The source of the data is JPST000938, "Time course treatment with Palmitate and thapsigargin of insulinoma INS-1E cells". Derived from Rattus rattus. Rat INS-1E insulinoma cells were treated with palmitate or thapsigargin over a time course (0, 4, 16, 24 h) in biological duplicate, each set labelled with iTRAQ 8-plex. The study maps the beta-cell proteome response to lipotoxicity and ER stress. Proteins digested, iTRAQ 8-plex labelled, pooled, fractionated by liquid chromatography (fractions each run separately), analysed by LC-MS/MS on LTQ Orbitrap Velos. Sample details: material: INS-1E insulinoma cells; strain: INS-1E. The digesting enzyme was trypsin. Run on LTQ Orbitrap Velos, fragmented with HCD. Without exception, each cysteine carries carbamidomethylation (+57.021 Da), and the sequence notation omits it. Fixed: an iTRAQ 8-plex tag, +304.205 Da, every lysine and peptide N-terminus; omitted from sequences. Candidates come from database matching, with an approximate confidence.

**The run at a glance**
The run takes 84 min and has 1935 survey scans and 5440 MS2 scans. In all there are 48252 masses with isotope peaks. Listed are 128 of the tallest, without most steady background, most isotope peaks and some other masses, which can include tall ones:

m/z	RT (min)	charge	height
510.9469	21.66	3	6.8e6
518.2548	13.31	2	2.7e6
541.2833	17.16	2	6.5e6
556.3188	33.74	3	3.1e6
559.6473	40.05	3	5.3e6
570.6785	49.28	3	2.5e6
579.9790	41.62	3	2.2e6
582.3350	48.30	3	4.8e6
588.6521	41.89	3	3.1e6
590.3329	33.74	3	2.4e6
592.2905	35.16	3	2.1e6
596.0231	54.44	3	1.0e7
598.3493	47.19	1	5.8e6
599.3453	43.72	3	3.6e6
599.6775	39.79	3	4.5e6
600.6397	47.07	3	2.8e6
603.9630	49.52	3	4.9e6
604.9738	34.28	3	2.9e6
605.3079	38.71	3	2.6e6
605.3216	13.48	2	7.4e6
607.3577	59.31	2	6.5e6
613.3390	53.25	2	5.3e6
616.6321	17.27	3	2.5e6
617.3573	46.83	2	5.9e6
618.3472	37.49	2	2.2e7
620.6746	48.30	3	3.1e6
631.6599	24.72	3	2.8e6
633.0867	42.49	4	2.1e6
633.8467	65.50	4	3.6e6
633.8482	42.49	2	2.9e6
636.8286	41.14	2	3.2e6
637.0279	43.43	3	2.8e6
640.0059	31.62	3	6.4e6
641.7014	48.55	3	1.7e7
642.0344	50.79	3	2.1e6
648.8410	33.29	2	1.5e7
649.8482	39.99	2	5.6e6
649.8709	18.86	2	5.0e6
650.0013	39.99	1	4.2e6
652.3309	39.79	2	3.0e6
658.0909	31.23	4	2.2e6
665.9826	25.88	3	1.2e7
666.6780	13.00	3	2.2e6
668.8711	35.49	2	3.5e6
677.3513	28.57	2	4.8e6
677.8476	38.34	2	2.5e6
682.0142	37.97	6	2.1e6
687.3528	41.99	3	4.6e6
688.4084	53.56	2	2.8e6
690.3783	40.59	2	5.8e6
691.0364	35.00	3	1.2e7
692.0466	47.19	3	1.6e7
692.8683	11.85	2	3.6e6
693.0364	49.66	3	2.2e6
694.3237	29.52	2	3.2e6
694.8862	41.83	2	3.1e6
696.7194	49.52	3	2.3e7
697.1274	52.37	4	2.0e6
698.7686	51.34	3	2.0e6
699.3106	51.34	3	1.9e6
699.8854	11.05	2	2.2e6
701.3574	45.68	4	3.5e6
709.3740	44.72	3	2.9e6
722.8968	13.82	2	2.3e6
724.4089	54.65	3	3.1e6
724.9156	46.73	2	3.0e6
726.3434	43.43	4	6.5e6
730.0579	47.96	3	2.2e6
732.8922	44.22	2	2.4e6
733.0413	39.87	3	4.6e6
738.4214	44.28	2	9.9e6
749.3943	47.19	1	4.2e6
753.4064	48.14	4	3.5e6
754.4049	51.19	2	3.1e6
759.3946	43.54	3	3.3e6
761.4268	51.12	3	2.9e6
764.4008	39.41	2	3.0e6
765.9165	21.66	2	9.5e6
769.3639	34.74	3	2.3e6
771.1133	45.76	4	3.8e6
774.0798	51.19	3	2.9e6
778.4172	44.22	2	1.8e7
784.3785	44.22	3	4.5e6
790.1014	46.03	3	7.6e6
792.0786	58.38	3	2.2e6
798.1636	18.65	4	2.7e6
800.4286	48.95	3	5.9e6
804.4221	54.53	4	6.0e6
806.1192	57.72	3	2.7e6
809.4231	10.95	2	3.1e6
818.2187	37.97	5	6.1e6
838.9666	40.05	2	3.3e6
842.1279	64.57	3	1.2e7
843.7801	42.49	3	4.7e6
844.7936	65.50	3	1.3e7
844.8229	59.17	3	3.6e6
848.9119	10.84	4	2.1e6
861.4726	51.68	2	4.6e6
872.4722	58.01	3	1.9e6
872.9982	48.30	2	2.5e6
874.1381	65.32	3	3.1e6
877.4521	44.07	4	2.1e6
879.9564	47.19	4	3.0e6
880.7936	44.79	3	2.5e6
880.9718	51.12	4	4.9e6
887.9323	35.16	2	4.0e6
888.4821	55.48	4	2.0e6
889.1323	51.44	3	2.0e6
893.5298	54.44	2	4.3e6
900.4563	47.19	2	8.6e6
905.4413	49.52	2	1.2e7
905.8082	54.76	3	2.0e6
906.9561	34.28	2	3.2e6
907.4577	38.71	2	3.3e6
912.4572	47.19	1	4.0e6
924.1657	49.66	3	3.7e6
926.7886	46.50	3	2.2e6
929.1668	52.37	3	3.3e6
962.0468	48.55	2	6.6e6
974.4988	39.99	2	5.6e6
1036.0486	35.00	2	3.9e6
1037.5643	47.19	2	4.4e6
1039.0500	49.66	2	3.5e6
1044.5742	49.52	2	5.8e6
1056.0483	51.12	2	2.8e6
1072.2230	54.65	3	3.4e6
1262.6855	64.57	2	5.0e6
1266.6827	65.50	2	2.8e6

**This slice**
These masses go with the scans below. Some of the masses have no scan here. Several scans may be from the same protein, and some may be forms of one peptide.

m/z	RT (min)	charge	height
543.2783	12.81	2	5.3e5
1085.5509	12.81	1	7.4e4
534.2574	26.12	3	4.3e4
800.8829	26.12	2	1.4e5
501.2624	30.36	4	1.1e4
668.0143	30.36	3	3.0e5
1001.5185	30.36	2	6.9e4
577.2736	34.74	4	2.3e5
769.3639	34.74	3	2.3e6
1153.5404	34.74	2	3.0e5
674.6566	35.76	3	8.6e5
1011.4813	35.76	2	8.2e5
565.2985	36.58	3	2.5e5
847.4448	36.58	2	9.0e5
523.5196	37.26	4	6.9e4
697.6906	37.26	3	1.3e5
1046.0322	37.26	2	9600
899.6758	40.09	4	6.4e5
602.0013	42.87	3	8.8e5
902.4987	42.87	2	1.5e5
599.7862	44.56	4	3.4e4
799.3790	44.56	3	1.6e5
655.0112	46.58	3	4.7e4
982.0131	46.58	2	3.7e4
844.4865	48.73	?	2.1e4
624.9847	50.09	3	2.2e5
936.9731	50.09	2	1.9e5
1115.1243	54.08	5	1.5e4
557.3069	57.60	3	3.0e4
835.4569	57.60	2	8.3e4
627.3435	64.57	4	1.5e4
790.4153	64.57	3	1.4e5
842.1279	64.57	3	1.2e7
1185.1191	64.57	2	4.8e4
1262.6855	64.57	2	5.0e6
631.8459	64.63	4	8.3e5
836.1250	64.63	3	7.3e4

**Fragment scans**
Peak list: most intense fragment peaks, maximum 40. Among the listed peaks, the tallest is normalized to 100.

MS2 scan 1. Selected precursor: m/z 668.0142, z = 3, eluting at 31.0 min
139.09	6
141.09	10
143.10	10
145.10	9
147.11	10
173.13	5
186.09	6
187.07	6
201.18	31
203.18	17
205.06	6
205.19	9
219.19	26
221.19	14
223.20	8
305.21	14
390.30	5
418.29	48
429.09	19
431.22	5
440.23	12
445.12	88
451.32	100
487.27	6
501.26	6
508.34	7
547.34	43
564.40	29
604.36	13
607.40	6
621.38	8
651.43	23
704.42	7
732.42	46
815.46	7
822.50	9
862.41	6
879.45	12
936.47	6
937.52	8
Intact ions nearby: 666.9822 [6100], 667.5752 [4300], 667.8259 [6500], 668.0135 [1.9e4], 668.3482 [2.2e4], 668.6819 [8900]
Candidates:
#1 LEGQM[Oxidation]GEDGNSIK (very strong)
Protein: Neural cell adhesion molecule 1 (Ncam1, P13596, Rattus norvegicus)
Peak annotations:
139.09	6	?
141.09	10	?
143.10	10	?
145.10	9	?
147.11	10	?
173.13	5	?
186.09	6	int. GQ
187.07	6	int. EG
201.18	31	?
203.18	17	?
205.06	6	int. M[Oxidation]G
205.19	9	?
219.19	26	?
221.19	14	?
223.20	8	?
305.21	14	cleaved tag
390.30	5	a_1
418.29	48	b_1
429.09	19	?
431.22	5	?
440.23	12	?
445.12	88	?
451.32	100	y_1
487.27	6	?
501.26	6	?
508.34	7	?
547.34	43	b_2
564.40	29	y_2
604.36	13	b_3
607.40	6	?
621.38	8	?
651.43	23	y_3
704.42	7	a_4
732.42	46	b_4
815.46	7	b_5-CH4SO
822.50	9	y_5
862.41	6	?
879.45	12	b_5
936.47	6	b_6
937.52	8	y_6

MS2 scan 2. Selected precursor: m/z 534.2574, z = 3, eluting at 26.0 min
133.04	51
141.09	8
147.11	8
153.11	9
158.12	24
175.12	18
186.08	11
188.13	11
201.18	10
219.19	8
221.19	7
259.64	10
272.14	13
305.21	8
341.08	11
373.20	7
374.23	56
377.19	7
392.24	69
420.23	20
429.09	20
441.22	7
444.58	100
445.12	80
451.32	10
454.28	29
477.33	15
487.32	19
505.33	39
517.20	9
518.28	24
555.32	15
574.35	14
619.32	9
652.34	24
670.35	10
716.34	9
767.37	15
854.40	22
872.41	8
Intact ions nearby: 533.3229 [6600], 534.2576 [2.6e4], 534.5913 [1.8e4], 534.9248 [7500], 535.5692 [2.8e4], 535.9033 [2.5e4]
Candidates:
#1 SLCSDDTPM[Oxidation]VR (very strong)
Protein: Serine/threonine-protein phosphatase 2A 65 kDa regulatory subunit A beta isoform (Ppp2r1b, Q4QQT4, Rattus norvegicus)
Peak annotations:
133.04	51	Imm-C(cam)
141.09	8	?
147.11	8	?
153.11	9	?
158.12	24	?
175.12	18	y_1
186.08	11	?
188.13	11	?
201.18	10	?
219.19	8	?
221.19	7	?
259.64	10	y_4(2+)
272.14	13	?
305.21	8	cleaved tag
341.08	11	?
373.20	7	?
374.23	56	?
377.19	7	?
392.24	69	b_1
420.23	20	?
429.09	20	?
441.22	7	?
444.58	100	?
445.12	80	?
451.32	10	?
454.28	29	y_4-CH4SO
477.33	15	a_2
487.32	19	b_2-H2O
505.33	39	b_2
517.20	9	?
518.28	24	y_4
555.32	15	y_5-CH4SO
574.35	14	?
619.32	9	y_5
652.34	24	?
670.35	10	y_6-CH4SO
716.34	9	y_6-H2O
767.37	15	?
854.40	22	?
872.41	8	y_8-CH4SO

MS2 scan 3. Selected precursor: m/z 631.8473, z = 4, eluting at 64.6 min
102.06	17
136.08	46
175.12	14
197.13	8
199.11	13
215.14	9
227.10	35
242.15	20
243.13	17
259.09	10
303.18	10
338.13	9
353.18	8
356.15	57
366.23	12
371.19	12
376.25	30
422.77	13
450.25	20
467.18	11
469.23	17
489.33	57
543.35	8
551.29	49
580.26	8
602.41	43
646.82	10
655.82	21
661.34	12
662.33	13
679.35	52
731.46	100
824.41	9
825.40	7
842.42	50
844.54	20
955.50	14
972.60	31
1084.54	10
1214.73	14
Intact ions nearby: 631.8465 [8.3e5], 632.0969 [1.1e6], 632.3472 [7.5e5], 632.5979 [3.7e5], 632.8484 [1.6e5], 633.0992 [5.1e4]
Candidates:
#1 ALLELQLEPEELYQTFQR (very strong)
Protein: Elongation factor 2 (Eef2, P05197, Rattus norvegicus)
Peak annotations:
102.06	17	Imm-E
136.08	46	Imm-Y
175.12	14	y_1
197.13	8	?
199.11	13	int. EP-CO
215.14	9	int. LE-CO
227.10	35	int. EP
242.15	20	int. LQ
243.13	17	int. LE
259.09	10	int. EE
303.18	10	y_2
338.13	9	int. EPE-H2O
353.18	8	int. ELQ-H2O
356.15	57	int. EPE
366.23	12	?
371.19	12	int. ELQ
376.25	30	b_1
422.77	13	?
450.25	20	y_3
467.18	11	?
469.23	17	int. LEPE
489.33	57	b_2
543.35	8	?
551.29	49	y_4
580.26	8	?
602.41	43	b_3
646.82	10	y_10-H2O(2+)
655.82	21	y_10(2+)
661.34	12	y_5-H2O
662.33	13	y_5-NH3
679.35	52	y_5
731.46	100	b_4
824.41	9	y_6-H2O
825.40	7	y_6-H2O iso1
842.42	50	y_6
844.54	20	b_5
955.50	14	y_7
972.60	31	b_6
1084.54	10	y_8
1214.73	14	b_8

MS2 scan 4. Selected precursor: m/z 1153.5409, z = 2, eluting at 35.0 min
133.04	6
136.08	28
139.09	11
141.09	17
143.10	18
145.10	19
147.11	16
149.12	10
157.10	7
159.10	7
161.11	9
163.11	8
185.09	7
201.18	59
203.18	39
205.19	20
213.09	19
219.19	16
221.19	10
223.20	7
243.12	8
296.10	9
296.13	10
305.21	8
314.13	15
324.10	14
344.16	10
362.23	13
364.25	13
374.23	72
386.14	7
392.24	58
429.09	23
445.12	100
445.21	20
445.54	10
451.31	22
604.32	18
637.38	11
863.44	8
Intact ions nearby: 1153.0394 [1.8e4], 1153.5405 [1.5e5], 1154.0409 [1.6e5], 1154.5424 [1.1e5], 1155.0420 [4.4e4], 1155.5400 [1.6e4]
Candidates:
#1 SPDTSAYCYETM[Oxidation]EK (strong)
Protein: Microtubule-associated protein 1B (Map1b, P15205, Rattus norvegicus)
Peak annotations:
133.04	6	Imm-C(cam)
136.08	28	Imm-Y
139.09	11	?
141.09	17	?
143.10	18	?
145.10	19	?
147.11	16	?
149.12	10	?
157.10	7	?
159.10	7	?
161.11	9	?
163.11	8	?
185.09	7	?
201.18	59	?
203.18	39	?
205.19	20	?
213.09	19	?
219.19	16	?
221.19	10	?
223.20	7	?
243.12	8	?
296.10	9	?
296.13	10	?
305.21	8	cleaved tag
314.13	15	?
324.10	14	?
344.16	10	?
362.23	13	?
364.25	13	a_1
374.23	72	?
386.14	7	?
392.24	58	b_1
429.09	23	?
445.12	100	?
445.21	20	?
445.54	10	?
451.31	22	y_1
604.32	18	b_3
637.38	11	?
863.44	8	b_6

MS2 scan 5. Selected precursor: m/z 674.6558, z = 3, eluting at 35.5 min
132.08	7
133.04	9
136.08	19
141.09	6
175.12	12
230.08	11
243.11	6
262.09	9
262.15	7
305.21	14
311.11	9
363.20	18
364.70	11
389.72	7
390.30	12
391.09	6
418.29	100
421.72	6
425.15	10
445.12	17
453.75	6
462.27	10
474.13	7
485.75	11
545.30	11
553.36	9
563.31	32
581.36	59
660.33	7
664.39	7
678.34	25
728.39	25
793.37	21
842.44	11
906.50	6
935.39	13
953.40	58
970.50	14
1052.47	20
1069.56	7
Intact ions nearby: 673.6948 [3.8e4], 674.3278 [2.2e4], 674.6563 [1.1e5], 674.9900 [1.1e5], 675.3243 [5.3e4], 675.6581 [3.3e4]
Candidates:
#1 IYM[Oxidation]NQVCDDTVTSR (very strong)
Protein: Armadillo repeat-containing X-linked protein 3 (Armcx3, Q5XID7, Rattus norvegicus)
Peak annotations:
132.08	7	?
133.04	9	Imm-C(cam)
136.08	19	Imm-Y
141.09	6	?
175.12	12	y_1
230.08	11	?
243.11	6	int. NQ
262.09	9	int. M[Oxidation]N
262.15	7	y_2
305.21	14	cleaved tag
311.11	9	int. YM[Oxidation]
363.20	18	y_3
364.70	11	?
389.72	7	?
390.30	12	a_1
391.09	6	int. CDD
418.29	100	b_1
421.72	6	?
425.15	10	int. YM[Oxidation]N
445.12	17	?
453.75	6	?
462.27	10	y_4
474.13	7	?
485.75	11	?
545.30	11	y_5-H2O
553.36	9	a_2
563.31	32	y_5
581.36	59	b_2
660.33	7	y_6-H2O
664.39	7	b_3-CH4SO
678.34	25	y_6
728.39	25	b_3
793.37	21	y_7
842.44	11	b_4
906.50	6	b_5-CH4SO
935.39	13	y_8-H2O
953.40	58	y_8
970.50	14	b_5
1052.47	20	y_9
1069.56	7	b_6

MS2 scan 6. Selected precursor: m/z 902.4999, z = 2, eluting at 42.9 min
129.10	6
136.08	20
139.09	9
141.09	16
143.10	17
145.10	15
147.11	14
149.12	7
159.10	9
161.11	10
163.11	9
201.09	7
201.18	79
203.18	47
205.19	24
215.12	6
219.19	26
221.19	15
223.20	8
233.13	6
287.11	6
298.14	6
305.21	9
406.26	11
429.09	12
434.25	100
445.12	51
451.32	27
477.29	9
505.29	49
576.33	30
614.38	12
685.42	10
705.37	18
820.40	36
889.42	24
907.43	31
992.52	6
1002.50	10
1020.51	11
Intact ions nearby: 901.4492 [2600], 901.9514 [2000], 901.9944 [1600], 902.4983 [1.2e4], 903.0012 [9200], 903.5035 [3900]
Candidates:
#1 EAAEN[Deamidated]SLVAYK (very strong)
Protein: 14-3-3 protein epsilon (Ywhae, P62260, Rattus norvegicus)
Peak annotations:
129.10	6	?
136.08	20	Imm-Y
139.09	9	?
141.09	16	?
143.10	17	?
145.10	15	?
147.11	14	?
149.12	7	?
159.10	9	?
161.11	10	?
163.11	9	?
201.09	7	int. AE
201.18	79	?
203.18	47	?
205.19	24	?
215.12	6	?
219.19	26	?
221.19	15	?
223.20	8	?
233.13	6	?
287.11	6	?
298.14	6	?
305.21	9	cleaved tag
406.26	11	a_1
429.09	12	?
434.25	100	b_1
445.12	51	?
451.32	27	y_1
477.29	9	a_2
505.29	49	b_2
576.33	30	b_3
614.38	12	y_2
685.42	10	y_3
705.37	18	b_4
820.40	36	b_5
889.42	24	b_6-H2O
907.43	31	b_6
992.52	6	a_7
1002.50	10	b_7-H2O
1020.51	11	b_7

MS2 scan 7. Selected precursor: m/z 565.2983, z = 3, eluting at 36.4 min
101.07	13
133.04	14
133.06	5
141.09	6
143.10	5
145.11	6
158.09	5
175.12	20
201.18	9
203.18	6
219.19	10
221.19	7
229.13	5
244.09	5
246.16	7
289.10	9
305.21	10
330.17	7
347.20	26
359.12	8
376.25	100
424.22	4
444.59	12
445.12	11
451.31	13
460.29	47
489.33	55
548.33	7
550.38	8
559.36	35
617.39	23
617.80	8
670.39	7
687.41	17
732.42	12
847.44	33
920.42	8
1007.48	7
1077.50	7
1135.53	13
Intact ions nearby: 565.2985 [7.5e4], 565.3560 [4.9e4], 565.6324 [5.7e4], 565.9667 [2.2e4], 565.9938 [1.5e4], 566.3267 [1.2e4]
Candidates:
#1 AIQDDCQVITAR (very strong)
Protein: Vacuolar protein sorting-associated protein 51 homolog (Vps51, A6HZC7, Rattus norvegicus)
Peak annotations:
101.07	13	Imm-Q
133.04	14	Imm-C(cam)
133.06	5	?
141.09	6	?
143.10	5	?
145.11	6	?
158.09	5	y_1-NH3
175.12	20	y_1
201.18	9	?
203.18	6	?
219.19	10	?
221.19	7	?
229.13	5	y_2-NH3
244.09	5	int. QD
246.16	7	y_2
289.10	9	int. CQ
305.21	10	cleaved tag
330.17	7	y_3-NH3
347.20	26	y_3
359.12	8	int. QDD
376.25	100	b_1
424.22	4	y_7(2+)
444.59	12	?
445.12	11	?
451.31	13	?
460.29	47	y_4
489.33	55	b_2
548.33	7	?
550.38	8	?
559.36	35	y_5
617.39	23	b_3
617.80	8	?
670.39	7	y_6-NH3
687.41	17	y_6
732.42	12	b_4
847.44	33	b_5
920.42	8	?
1007.48	7	b_6
1077.50	7	y_9
1135.53	13	b_7

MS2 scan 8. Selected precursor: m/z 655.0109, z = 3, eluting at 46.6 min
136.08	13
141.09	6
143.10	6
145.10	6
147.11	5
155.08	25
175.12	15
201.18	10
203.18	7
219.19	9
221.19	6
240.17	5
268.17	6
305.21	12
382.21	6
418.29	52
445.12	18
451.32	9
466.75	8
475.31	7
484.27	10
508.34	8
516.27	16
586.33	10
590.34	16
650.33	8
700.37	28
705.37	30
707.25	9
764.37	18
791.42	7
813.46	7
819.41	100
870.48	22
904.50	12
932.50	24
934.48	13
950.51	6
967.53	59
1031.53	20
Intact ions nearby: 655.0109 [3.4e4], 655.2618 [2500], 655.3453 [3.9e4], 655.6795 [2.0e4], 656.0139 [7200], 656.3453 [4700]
Candidates:
#1 IGDDNLPGINSM[Oxidation]LQR (very strong)
Protein: Microtubule-associated protein 1B (Map1b, P15205, Rattus norvegicus)
Peak annotations:
136.08	13	?
141.09	6	?
143.10	6	?
145.10	6	?
147.11	5	?
155.08	25	int. PG
175.12	15	y_1
201.18	10	?
203.18	7	?
219.19	9	?
221.19	6	?
240.17	5	?
268.17	6	int. LPG
305.21	12	cleaved tag
382.21	6	int. NLPG
418.29	52	b_1
445.12	18	?
451.32	9	?
466.75	8	?
475.31	7	b_2
484.27	10	y_9-CH4SO(2+)
508.34	8	?
516.27	16	y_9(2+)
586.33	10	y_5-CH4SO
590.34	16	b_3
650.33	8	y_5
700.37	28	y_6-CH4SO
705.37	30	b_4
707.25	9	?
764.37	18	y_6
791.42	7	a_5
813.46	7	y_7-CH4SO
819.41	100	b_5
870.48	22	y_8-CH4SO
904.50	12	a_6
932.50	24	b_6
934.48	13	y_8
950.51	6	?
967.53	59	y_9-CH4SO
1031.53	20	y_9

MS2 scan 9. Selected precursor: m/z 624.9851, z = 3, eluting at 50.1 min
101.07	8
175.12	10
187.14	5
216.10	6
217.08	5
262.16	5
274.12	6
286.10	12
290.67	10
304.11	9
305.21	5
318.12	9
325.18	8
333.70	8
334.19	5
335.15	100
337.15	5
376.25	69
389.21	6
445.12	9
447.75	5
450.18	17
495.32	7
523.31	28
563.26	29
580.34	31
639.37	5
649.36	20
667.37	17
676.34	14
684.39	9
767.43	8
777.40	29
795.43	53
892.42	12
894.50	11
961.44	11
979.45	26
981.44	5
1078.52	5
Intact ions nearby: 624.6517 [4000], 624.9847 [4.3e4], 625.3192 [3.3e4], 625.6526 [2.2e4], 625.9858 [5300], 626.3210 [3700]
Candidates:
#1 AFGSQVSDTLLDCR (very strong)
Protein: Dynactin subunit 1 (Dctn1, P28023, Rattus norvegicus)
Peak annotations:
101.07	8	Imm-Q
175.12	10	y_1
187.14	5	?
216.10	6	int. SQ
217.08	5	y_3-NH3(2+)
262.16	5	?
274.12	6	?
286.10	12	int. SDT-H2O
290.67	10	?
304.11	9	int. SDT
305.21	5	cleaved tag
318.12	9	y_2-NH3
325.18	8	?
333.70	8	?
334.19	5	?
335.15	100	y_2
337.15	5	?
376.25	69	b_1
389.21	6	?
445.12	9	?
447.75	5	?
450.18	17	y_3
495.32	7	a_2
523.31	28	b_2
563.26	29	y_4
580.34	31	b_3
639.37	5	a_4
649.36	20	b_4-H2O
667.37	17	b_4
676.34	14	y_5
684.39	9	?
767.43	8	a_5
777.40	29	y_6
795.43	53	b_5
892.42	12	y_7
894.50	11	b_6
961.44	11	y_8-H2O
979.45	26	y_8
981.44	5	?
1078.52	5	y_9

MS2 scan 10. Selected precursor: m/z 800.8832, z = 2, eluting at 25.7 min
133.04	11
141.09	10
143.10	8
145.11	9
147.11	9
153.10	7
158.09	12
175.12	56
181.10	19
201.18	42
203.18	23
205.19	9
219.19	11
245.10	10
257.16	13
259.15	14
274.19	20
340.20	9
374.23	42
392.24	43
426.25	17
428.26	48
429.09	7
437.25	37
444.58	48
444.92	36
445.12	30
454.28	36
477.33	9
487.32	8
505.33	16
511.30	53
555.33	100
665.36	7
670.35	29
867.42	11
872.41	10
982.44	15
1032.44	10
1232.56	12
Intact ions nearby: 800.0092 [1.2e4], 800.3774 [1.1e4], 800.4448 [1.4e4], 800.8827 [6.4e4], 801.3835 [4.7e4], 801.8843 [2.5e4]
The same neutral mass as scan 2, in a different charge state and at about the same time. The peaks in common include scan 2's b_1, b_2 and y_1.
Candidates:
#1 SLCSDDTPM[Oxidation]VR (very strong)
Protein: Serine/threonine-protein phosphatase 2A 65 kDa regulatory subunit A beta isoform (Ppp2r1b, Q4QQT4, Rattus norvegicus)
Peak annotations:
133.04	11	Imm-C(cam)
141.09	10	?
143.10	8	?
145.11	9	?
147.11	9	?
153.10	7	?
158.09	12	y_1-NH3
175.12	56	y_1
181.10	19	?
201.18	42	?
203.18	23	?
205.19	9	?
219.19	11	?
245.10	10	?
257.16	13	y_2-NH3
259.15	14	?
274.19	20	y_2
340.20	9	?
374.23	42	?
392.24	43	b_1
426.25	17	?
428.26	48	?
429.09	7	?
437.25	37	?
444.58	48	?
444.92	36	?
445.12	30	?
454.28	36	y_4-CH4SO
477.33	9	a_2
487.32	8	b_2-H2O
505.33	16	b_2
511.30	53	?
555.33	100	y_5-CH4SO
665.36	7	b_3
670.35	29	y_6-CH4SO
867.42	11	b_5
872.41	10	y_8-CH4SO
982.44	15	b_6
1032.44	10	y_9-CH4SO
1232.56	12	?

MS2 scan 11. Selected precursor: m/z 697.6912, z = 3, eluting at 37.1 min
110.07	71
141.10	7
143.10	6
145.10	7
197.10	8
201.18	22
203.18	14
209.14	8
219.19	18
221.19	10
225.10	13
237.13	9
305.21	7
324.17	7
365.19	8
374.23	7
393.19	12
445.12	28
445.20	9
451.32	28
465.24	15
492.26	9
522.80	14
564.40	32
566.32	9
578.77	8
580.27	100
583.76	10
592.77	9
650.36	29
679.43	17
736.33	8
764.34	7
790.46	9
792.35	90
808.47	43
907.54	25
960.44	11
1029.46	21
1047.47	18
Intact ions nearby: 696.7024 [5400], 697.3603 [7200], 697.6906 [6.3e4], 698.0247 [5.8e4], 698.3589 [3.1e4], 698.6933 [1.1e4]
Candidates:
#1 CDPDPASHVEDLK (very strong)
Protein: Similar to DC8/DC31 protein (Predicted), isoform CRA_b (Nsl1, A6JGY4, Rattus norvegicus)
Peak annotations:
110.07	71	Imm-H
141.10	7	?
143.10	6	?
145.10	7	?
197.10	8	int. SH-CO
201.18	22	?
203.18	14	?
209.14	8	int. HV-CO
219.19	18	?
221.19	10	?
225.10	13	int. SH
237.13	9	int. HV
305.21	7	cleaved tag
324.17	7	int. SHV
365.19	8	?
374.23	7	?
393.19	12	int. PASH
445.12	28	?
445.20	9	?
451.32	28	y_1
465.24	15	b_1
492.26	9	int. PASHV
522.80	14	y_6(2+)
564.40	32	y_2
566.32	9	y_7(2+)
578.77	8	?
580.27	100	b_2
583.76	10	b_8-H2O(2+)
592.77	9	b_8(2+)
650.36	29	y_9(2+)
679.43	17	y_3
736.33	8	?
764.34	7	b_11(2+)
790.46	9	y_4-H2O
792.35	90	b_4
808.47	43	y_4
907.54	25	y_5
960.44	11	b_6
1029.46	21	b_7-H2O
1047.47	18	b_7

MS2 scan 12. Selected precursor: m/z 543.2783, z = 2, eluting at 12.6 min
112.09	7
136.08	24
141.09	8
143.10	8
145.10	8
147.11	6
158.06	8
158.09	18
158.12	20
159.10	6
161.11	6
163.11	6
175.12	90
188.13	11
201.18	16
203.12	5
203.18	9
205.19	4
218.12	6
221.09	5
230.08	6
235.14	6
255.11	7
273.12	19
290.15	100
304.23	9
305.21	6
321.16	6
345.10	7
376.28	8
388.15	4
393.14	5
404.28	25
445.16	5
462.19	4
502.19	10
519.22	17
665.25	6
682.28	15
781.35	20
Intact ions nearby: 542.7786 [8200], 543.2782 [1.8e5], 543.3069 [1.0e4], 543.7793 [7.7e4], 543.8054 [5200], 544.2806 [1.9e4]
Candidates:
#1 VYGGDDR (very strong)
Protein: Hydroxyacylglutathione hydrolase, mitochondrial (Hagh, O35952, Rattus norvegicus)
Peak annotations:
112.09	7	Imm-R-NH3
136.08	24	Imm-Y
141.09	8	?
143.10	8	?
145.10	8	?
147.11	6	?
158.06	8	?
158.09	18	y_1-NH3
158.12	20	?
159.10	6	?
161.11	6	?
163.11	6	?
175.12	90	y_1
188.13	11	?
201.18	16	?
203.12	5	?
203.18	9	?
205.19	4	?
218.12	6	?
221.09	5	int. YG
230.08	6	int. GGD
235.14	6	?
255.11	7	?
273.12	19	y_2-NH3
290.15	100	y_2
304.23	9	?
305.21	6	cleaved tag
321.16	6	?
345.10	7	int. GGDD
376.28	8	a_1
388.15	4	y_3-NH3
393.14	5	int. YGGD
404.28	25	b_1
445.16	5	?
462.19	4	y_4
502.19	10	y_5-NH3
519.22	17	y_5
665.25	6	y_6-NH3
682.28	15	y_6
781.35	20	?

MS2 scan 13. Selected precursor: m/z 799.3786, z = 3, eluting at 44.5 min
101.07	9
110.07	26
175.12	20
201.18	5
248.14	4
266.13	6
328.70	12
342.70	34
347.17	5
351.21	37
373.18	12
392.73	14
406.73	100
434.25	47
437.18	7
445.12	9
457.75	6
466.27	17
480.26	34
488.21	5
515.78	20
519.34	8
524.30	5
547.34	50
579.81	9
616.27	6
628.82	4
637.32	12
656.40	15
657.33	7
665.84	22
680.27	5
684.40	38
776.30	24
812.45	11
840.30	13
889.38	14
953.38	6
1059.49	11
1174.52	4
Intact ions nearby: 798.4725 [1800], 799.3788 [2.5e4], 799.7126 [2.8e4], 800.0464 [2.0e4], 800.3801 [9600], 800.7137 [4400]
Candidates:
#1 ELHQFAQDGLICQDM[Oxidation]DR (very strong)
Protein: Nucleoporin NUP188 (Nup188, F1LRC6, Rattus norvegicus)
Peak annotations:
101.07	9	Imm-Q
110.07	26	Imm-H
175.12	20	y_1
201.18	5	?
248.14	4	?
266.13	6	int. HQ
328.70	12	?
342.70	34	b_3(2+)
347.17	5	int. QFA
351.21	37	?
373.18	12	y_3-CH4SO
392.73	14	?
406.73	100	b_4(2+)
434.25	47	b_1
437.18	7	y_3
445.12	9	?
457.75	6	?
466.27	17	?
480.26	34	b_5(2+)
488.21	5	y_4-CH4SO
515.78	20	b_6(2+)
519.34	8	a_2
524.30	5	?
547.34	50	b_2
579.81	9	b_7(2+)
616.27	6	y_5-CH4SO
628.82	4	b_8-NH3(2+)
637.32	12	b_8(2+)
656.40	15	a_3
657.33	7	?
665.84	22	b_9(2+)
680.27	5	y_5
684.40	38	b_3
776.30	24	y_6-CH4SO
812.45	11	b_4
840.30	13	y_6
889.38	14	y_7-CH4SO
953.38	6	y_7
1059.49	11	y_9-CH4SO
1174.52	4	y_10-CH4SO

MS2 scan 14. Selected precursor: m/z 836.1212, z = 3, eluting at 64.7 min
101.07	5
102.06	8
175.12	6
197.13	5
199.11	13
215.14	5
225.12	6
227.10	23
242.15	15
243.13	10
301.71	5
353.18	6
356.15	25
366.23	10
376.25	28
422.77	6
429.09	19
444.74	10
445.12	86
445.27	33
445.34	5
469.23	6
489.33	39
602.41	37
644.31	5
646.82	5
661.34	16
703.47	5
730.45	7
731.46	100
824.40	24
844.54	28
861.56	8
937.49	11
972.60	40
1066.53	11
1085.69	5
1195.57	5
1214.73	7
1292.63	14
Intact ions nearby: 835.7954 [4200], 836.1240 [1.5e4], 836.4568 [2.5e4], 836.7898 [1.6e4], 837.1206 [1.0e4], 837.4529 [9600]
Against scan 3, the neutral mass is about 18.02 Da lighter. The peaks in common include that scan's b_1, b_2, b_3, b_4, b_5, b_6, b_8 and y_1. Shifted by that mass, divided by the ion's charge: that scan's y_5 to 661.34, y_6 to 824.40, y_7 to 937.49, y_8 to 1066.53, y_10(2+) to 646.82.
Candidates:
#1 ALLELQLEPEELYQT[Dehydrated]FQR (strong)
Protein: Elongation factor 2 (Eef2, P05197, Rattus norvegicus)
Peak annotations:
101.07	5	Imm-Q
102.06	8	Imm-E
175.12	6	y_1
197.13	5	?
199.11	13	int. EP-CO
215.14	5	int. LE-CO
225.12	6	int. LE-H2O
227.10	23	int. EP
242.15	15	int. LQ
243.13	10	int. LE
301.71	5	?
353.18	6	?
356.15	25	int. EPE
366.23	10	?
376.25	28	b_1
422.77	6	?
429.09	19	?
444.74	10	?
445.12	86	?
445.27	33	?
445.34	5	?
469.23	6	int. LEPE
489.33	39	b_2
602.41	37	b_3
644.31	5	y_5-NH3
646.82	5	y_10(2+)
661.34	16	y_5
703.47	5	a_4
730.45	7	?
731.46	100	b_4
824.40	24	y_6
844.54	28	b_5
861.56	8	?
937.49	11	y_7
972.60	40	b_6
1066.53	11	y_8
1085.69	5	b_7
1195.57	5	y_9
1214.73	7	b_8
1292.63	14	y_10

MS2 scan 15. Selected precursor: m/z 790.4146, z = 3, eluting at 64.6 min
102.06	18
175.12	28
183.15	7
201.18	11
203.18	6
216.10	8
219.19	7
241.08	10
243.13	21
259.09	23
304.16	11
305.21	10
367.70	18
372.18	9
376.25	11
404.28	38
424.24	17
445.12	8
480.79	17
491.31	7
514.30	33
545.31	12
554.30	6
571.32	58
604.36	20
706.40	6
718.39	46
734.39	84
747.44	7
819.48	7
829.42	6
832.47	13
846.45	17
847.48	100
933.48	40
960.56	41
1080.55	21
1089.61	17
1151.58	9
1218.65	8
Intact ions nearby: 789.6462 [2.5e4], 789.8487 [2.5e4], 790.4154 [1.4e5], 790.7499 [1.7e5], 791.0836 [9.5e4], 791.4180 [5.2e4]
Candidates:
#1 VSNELLEEAFSQFGPIER (very strong)
Protein: Splicing factor proline and glutamine rich (Sfpq, A0ABZ3NND6, Rattus norvegicus)
Peak annotations:
102.06	18	Imm-E
175.12	28	y_1
183.15	7	?
201.18	11	?
203.18	6	?
216.10	8	int. SQ
219.19	7	?
241.08	10	int. EE-H2O
243.13	21	int. EL
259.09	23	int. EE
304.16	11	y_2
305.21	10	cleaved tag
367.70	18	?
372.18	9	int. LEE
376.25	11	?
404.28	38	b_1
424.24	17	?
445.12	8	?
480.79	17	?
491.31	7	b_2
514.30	33	y_4
545.31	12	?
554.30	6	y_5-NH3
571.32	58	y_5
604.36	20	?
706.40	6	a_4
718.39	46	y_6
734.39	84	b_4
747.44	7	?
819.48	7	a_5
829.42	6	y_7-NH3
832.47	13	?
846.45	17	y_7
847.48	100	b_5
933.48	40	y_8
960.56	41	b_6
1080.55	21	y_9
1089.61	17	b_7
1151.58	9	y_10
1218.65	8	b_8

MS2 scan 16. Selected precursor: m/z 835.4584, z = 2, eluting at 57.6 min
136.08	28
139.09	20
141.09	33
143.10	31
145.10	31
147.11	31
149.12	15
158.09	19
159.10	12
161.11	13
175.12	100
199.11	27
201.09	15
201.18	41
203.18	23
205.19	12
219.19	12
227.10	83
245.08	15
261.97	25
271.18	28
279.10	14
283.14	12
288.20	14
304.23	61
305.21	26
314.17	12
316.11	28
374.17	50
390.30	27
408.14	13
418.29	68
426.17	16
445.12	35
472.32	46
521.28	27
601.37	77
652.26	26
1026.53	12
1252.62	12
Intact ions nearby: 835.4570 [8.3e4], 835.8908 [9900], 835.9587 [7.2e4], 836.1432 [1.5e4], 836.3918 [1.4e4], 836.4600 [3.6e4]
Candidates:
#1 LPEFYDEALLR (very strong)
Protein: Ubiquitin-protein ligase E3C (Ube3c, D3ZHB7, Rattus norvegicus)
Peak annotations:
136.08	28	Imm-Y
139.09	20	?
141.09	33	?
143.10	31	?
145.10	31	?
147.11	31	?
149.12	15	?
158.09	19	y_1-NH3
159.10	12	?
161.11	13	?
175.12	100	y_1
199.11	27	?
201.09	15	?
201.18	41	?
203.18	23	?
205.19	12	?
219.19	12	?
227.10	83	?
245.08	15	?
261.97	25	?
271.18	28	y_2-NH3
279.10	14	?
283.14	12	?
288.20	14	y_2
304.23	61	?
305.21	26	cleaved tag
314.17	12	int. EAL
316.11	28	int. DEA
374.17	50	int. PEF
390.30	27	a_1
408.14	13	int. YDE
418.29	68	b_1
426.17	16	int. FYD
445.12	35	?
472.32	46	y_4
521.28	27	?
601.37	77	y_5
652.26	26	int. PEFYD
1026.53	12	y_8
1252.62	12	y_10

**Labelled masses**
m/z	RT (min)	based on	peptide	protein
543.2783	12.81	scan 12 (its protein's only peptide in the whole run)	VYGGDDR	Hagh (rests on one peptide)
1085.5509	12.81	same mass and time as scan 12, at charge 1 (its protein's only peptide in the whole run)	VYGGDDR	Hagh (rests on one peptide)
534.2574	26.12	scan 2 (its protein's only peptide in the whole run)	SLCSDDTPM[Oxidation]VR	Ppp2r1b (rests on one peptide)
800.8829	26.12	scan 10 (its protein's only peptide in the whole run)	SLCSDDTPM[Oxidation]VR	Ppp2r1b (rests on one peptide)
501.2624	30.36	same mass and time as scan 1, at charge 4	LEGQM[Oxidation]GEDGNSIK	Ncam1
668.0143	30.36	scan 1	LEGQM[Oxidation]GEDGNSIK	Ncam1
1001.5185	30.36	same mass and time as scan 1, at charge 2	LEGQM[Oxidation]GEDGNSIK	Ncam1
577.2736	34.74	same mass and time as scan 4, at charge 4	SPDTSAYCYETM[Oxidation]EK	Map1b
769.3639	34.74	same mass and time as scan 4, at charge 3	SPDTSAYCYETM[Oxidation]EK	Map1b
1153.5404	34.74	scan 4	SPDTSAYCYETM[Oxidation]EK	Map1b
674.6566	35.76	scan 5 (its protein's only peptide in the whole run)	IYM[Oxidation]NQVCDDTVTSR	Armcx3 (rests on one peptide)
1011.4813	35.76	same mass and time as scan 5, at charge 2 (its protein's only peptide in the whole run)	IYM[Oxidation]NQVCDDTVTSR	Armcx3 (rests on one peptide)
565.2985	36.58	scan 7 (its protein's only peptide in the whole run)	AIQDDCQVITAR	Vps51 (rests on one peptide)
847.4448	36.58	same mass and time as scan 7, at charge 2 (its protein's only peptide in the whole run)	AIQDDCQVITAR	Vps51 (rests on one peptide)
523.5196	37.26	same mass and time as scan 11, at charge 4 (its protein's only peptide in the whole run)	CDPDPASHVEDLK	Nsl1 (rests on one peptide)
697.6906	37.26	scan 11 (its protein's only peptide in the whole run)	CDPDPASHVEDLK	Nsl1 (rests on one peptide)
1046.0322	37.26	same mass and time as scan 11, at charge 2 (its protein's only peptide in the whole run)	CDPDPASHVEDLK	Nsl1 (rests on one peptide)
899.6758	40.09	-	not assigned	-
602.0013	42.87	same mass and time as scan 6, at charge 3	EAAEN[Deamidated]SLVAYK	Ywhae
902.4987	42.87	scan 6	EAAEN[Deamidated]SLVAYK	Ywhae
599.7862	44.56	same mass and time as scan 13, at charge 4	ELHQFAQDGLICQDM[Oxidation]DR	Nup188
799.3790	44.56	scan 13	ELHQFAQDGLICQDM[Oxidation]DR	Nup188
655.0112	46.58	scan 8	IGDDNLPGINSM[Oxidation]LQR	Map1b
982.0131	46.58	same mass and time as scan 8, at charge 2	IGDDNLPGINSM[Oxidation]LQR	Map1b
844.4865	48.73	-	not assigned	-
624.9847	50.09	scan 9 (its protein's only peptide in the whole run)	AFGSQVSDTLLDCR	Dctn1 (rests on one peptide)
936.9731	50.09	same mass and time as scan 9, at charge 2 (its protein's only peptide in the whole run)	AFGSQVSDTLLDCR	Dctn1 (rests on one peptide)
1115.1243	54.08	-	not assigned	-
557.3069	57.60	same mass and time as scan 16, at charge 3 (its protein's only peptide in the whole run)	LPEFYDEALLR	Ube3c (rests on one peptide)
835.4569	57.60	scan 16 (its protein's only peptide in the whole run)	LPEFYDEALLR	Ube3c (rests on one peptide)
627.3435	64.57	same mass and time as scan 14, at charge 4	ALLELQLEPEELYQT[Dehydrated]FQR	Eef2
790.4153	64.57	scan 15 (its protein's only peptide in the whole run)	VSNELLEEAFSQFGPIER	Sfpq (rests on one peptide)
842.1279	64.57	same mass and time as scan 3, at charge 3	ALLELQLEPEELYQTFQR	Eef2
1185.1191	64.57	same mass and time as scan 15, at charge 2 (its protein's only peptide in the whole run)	VSNELLEEAFSQFGPIER	Sfpq (rests on one peptide)
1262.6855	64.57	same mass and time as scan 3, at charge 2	ALLELQLEPEELYQTFQR	Eef2
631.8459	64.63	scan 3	ALLELQLEPEELYQTFQR	Eef2
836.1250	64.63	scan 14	ALLELQLEPEELYQT[Dehydrated]FQR	Eef2

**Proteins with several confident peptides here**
- Scans 4 and 8: 2 peptides of Microtubule-associated protein 1B (Map1b, P15205, Rattus norvegicus). These scans cover residues 312-326 and 2027-2040 of its 2461 residues.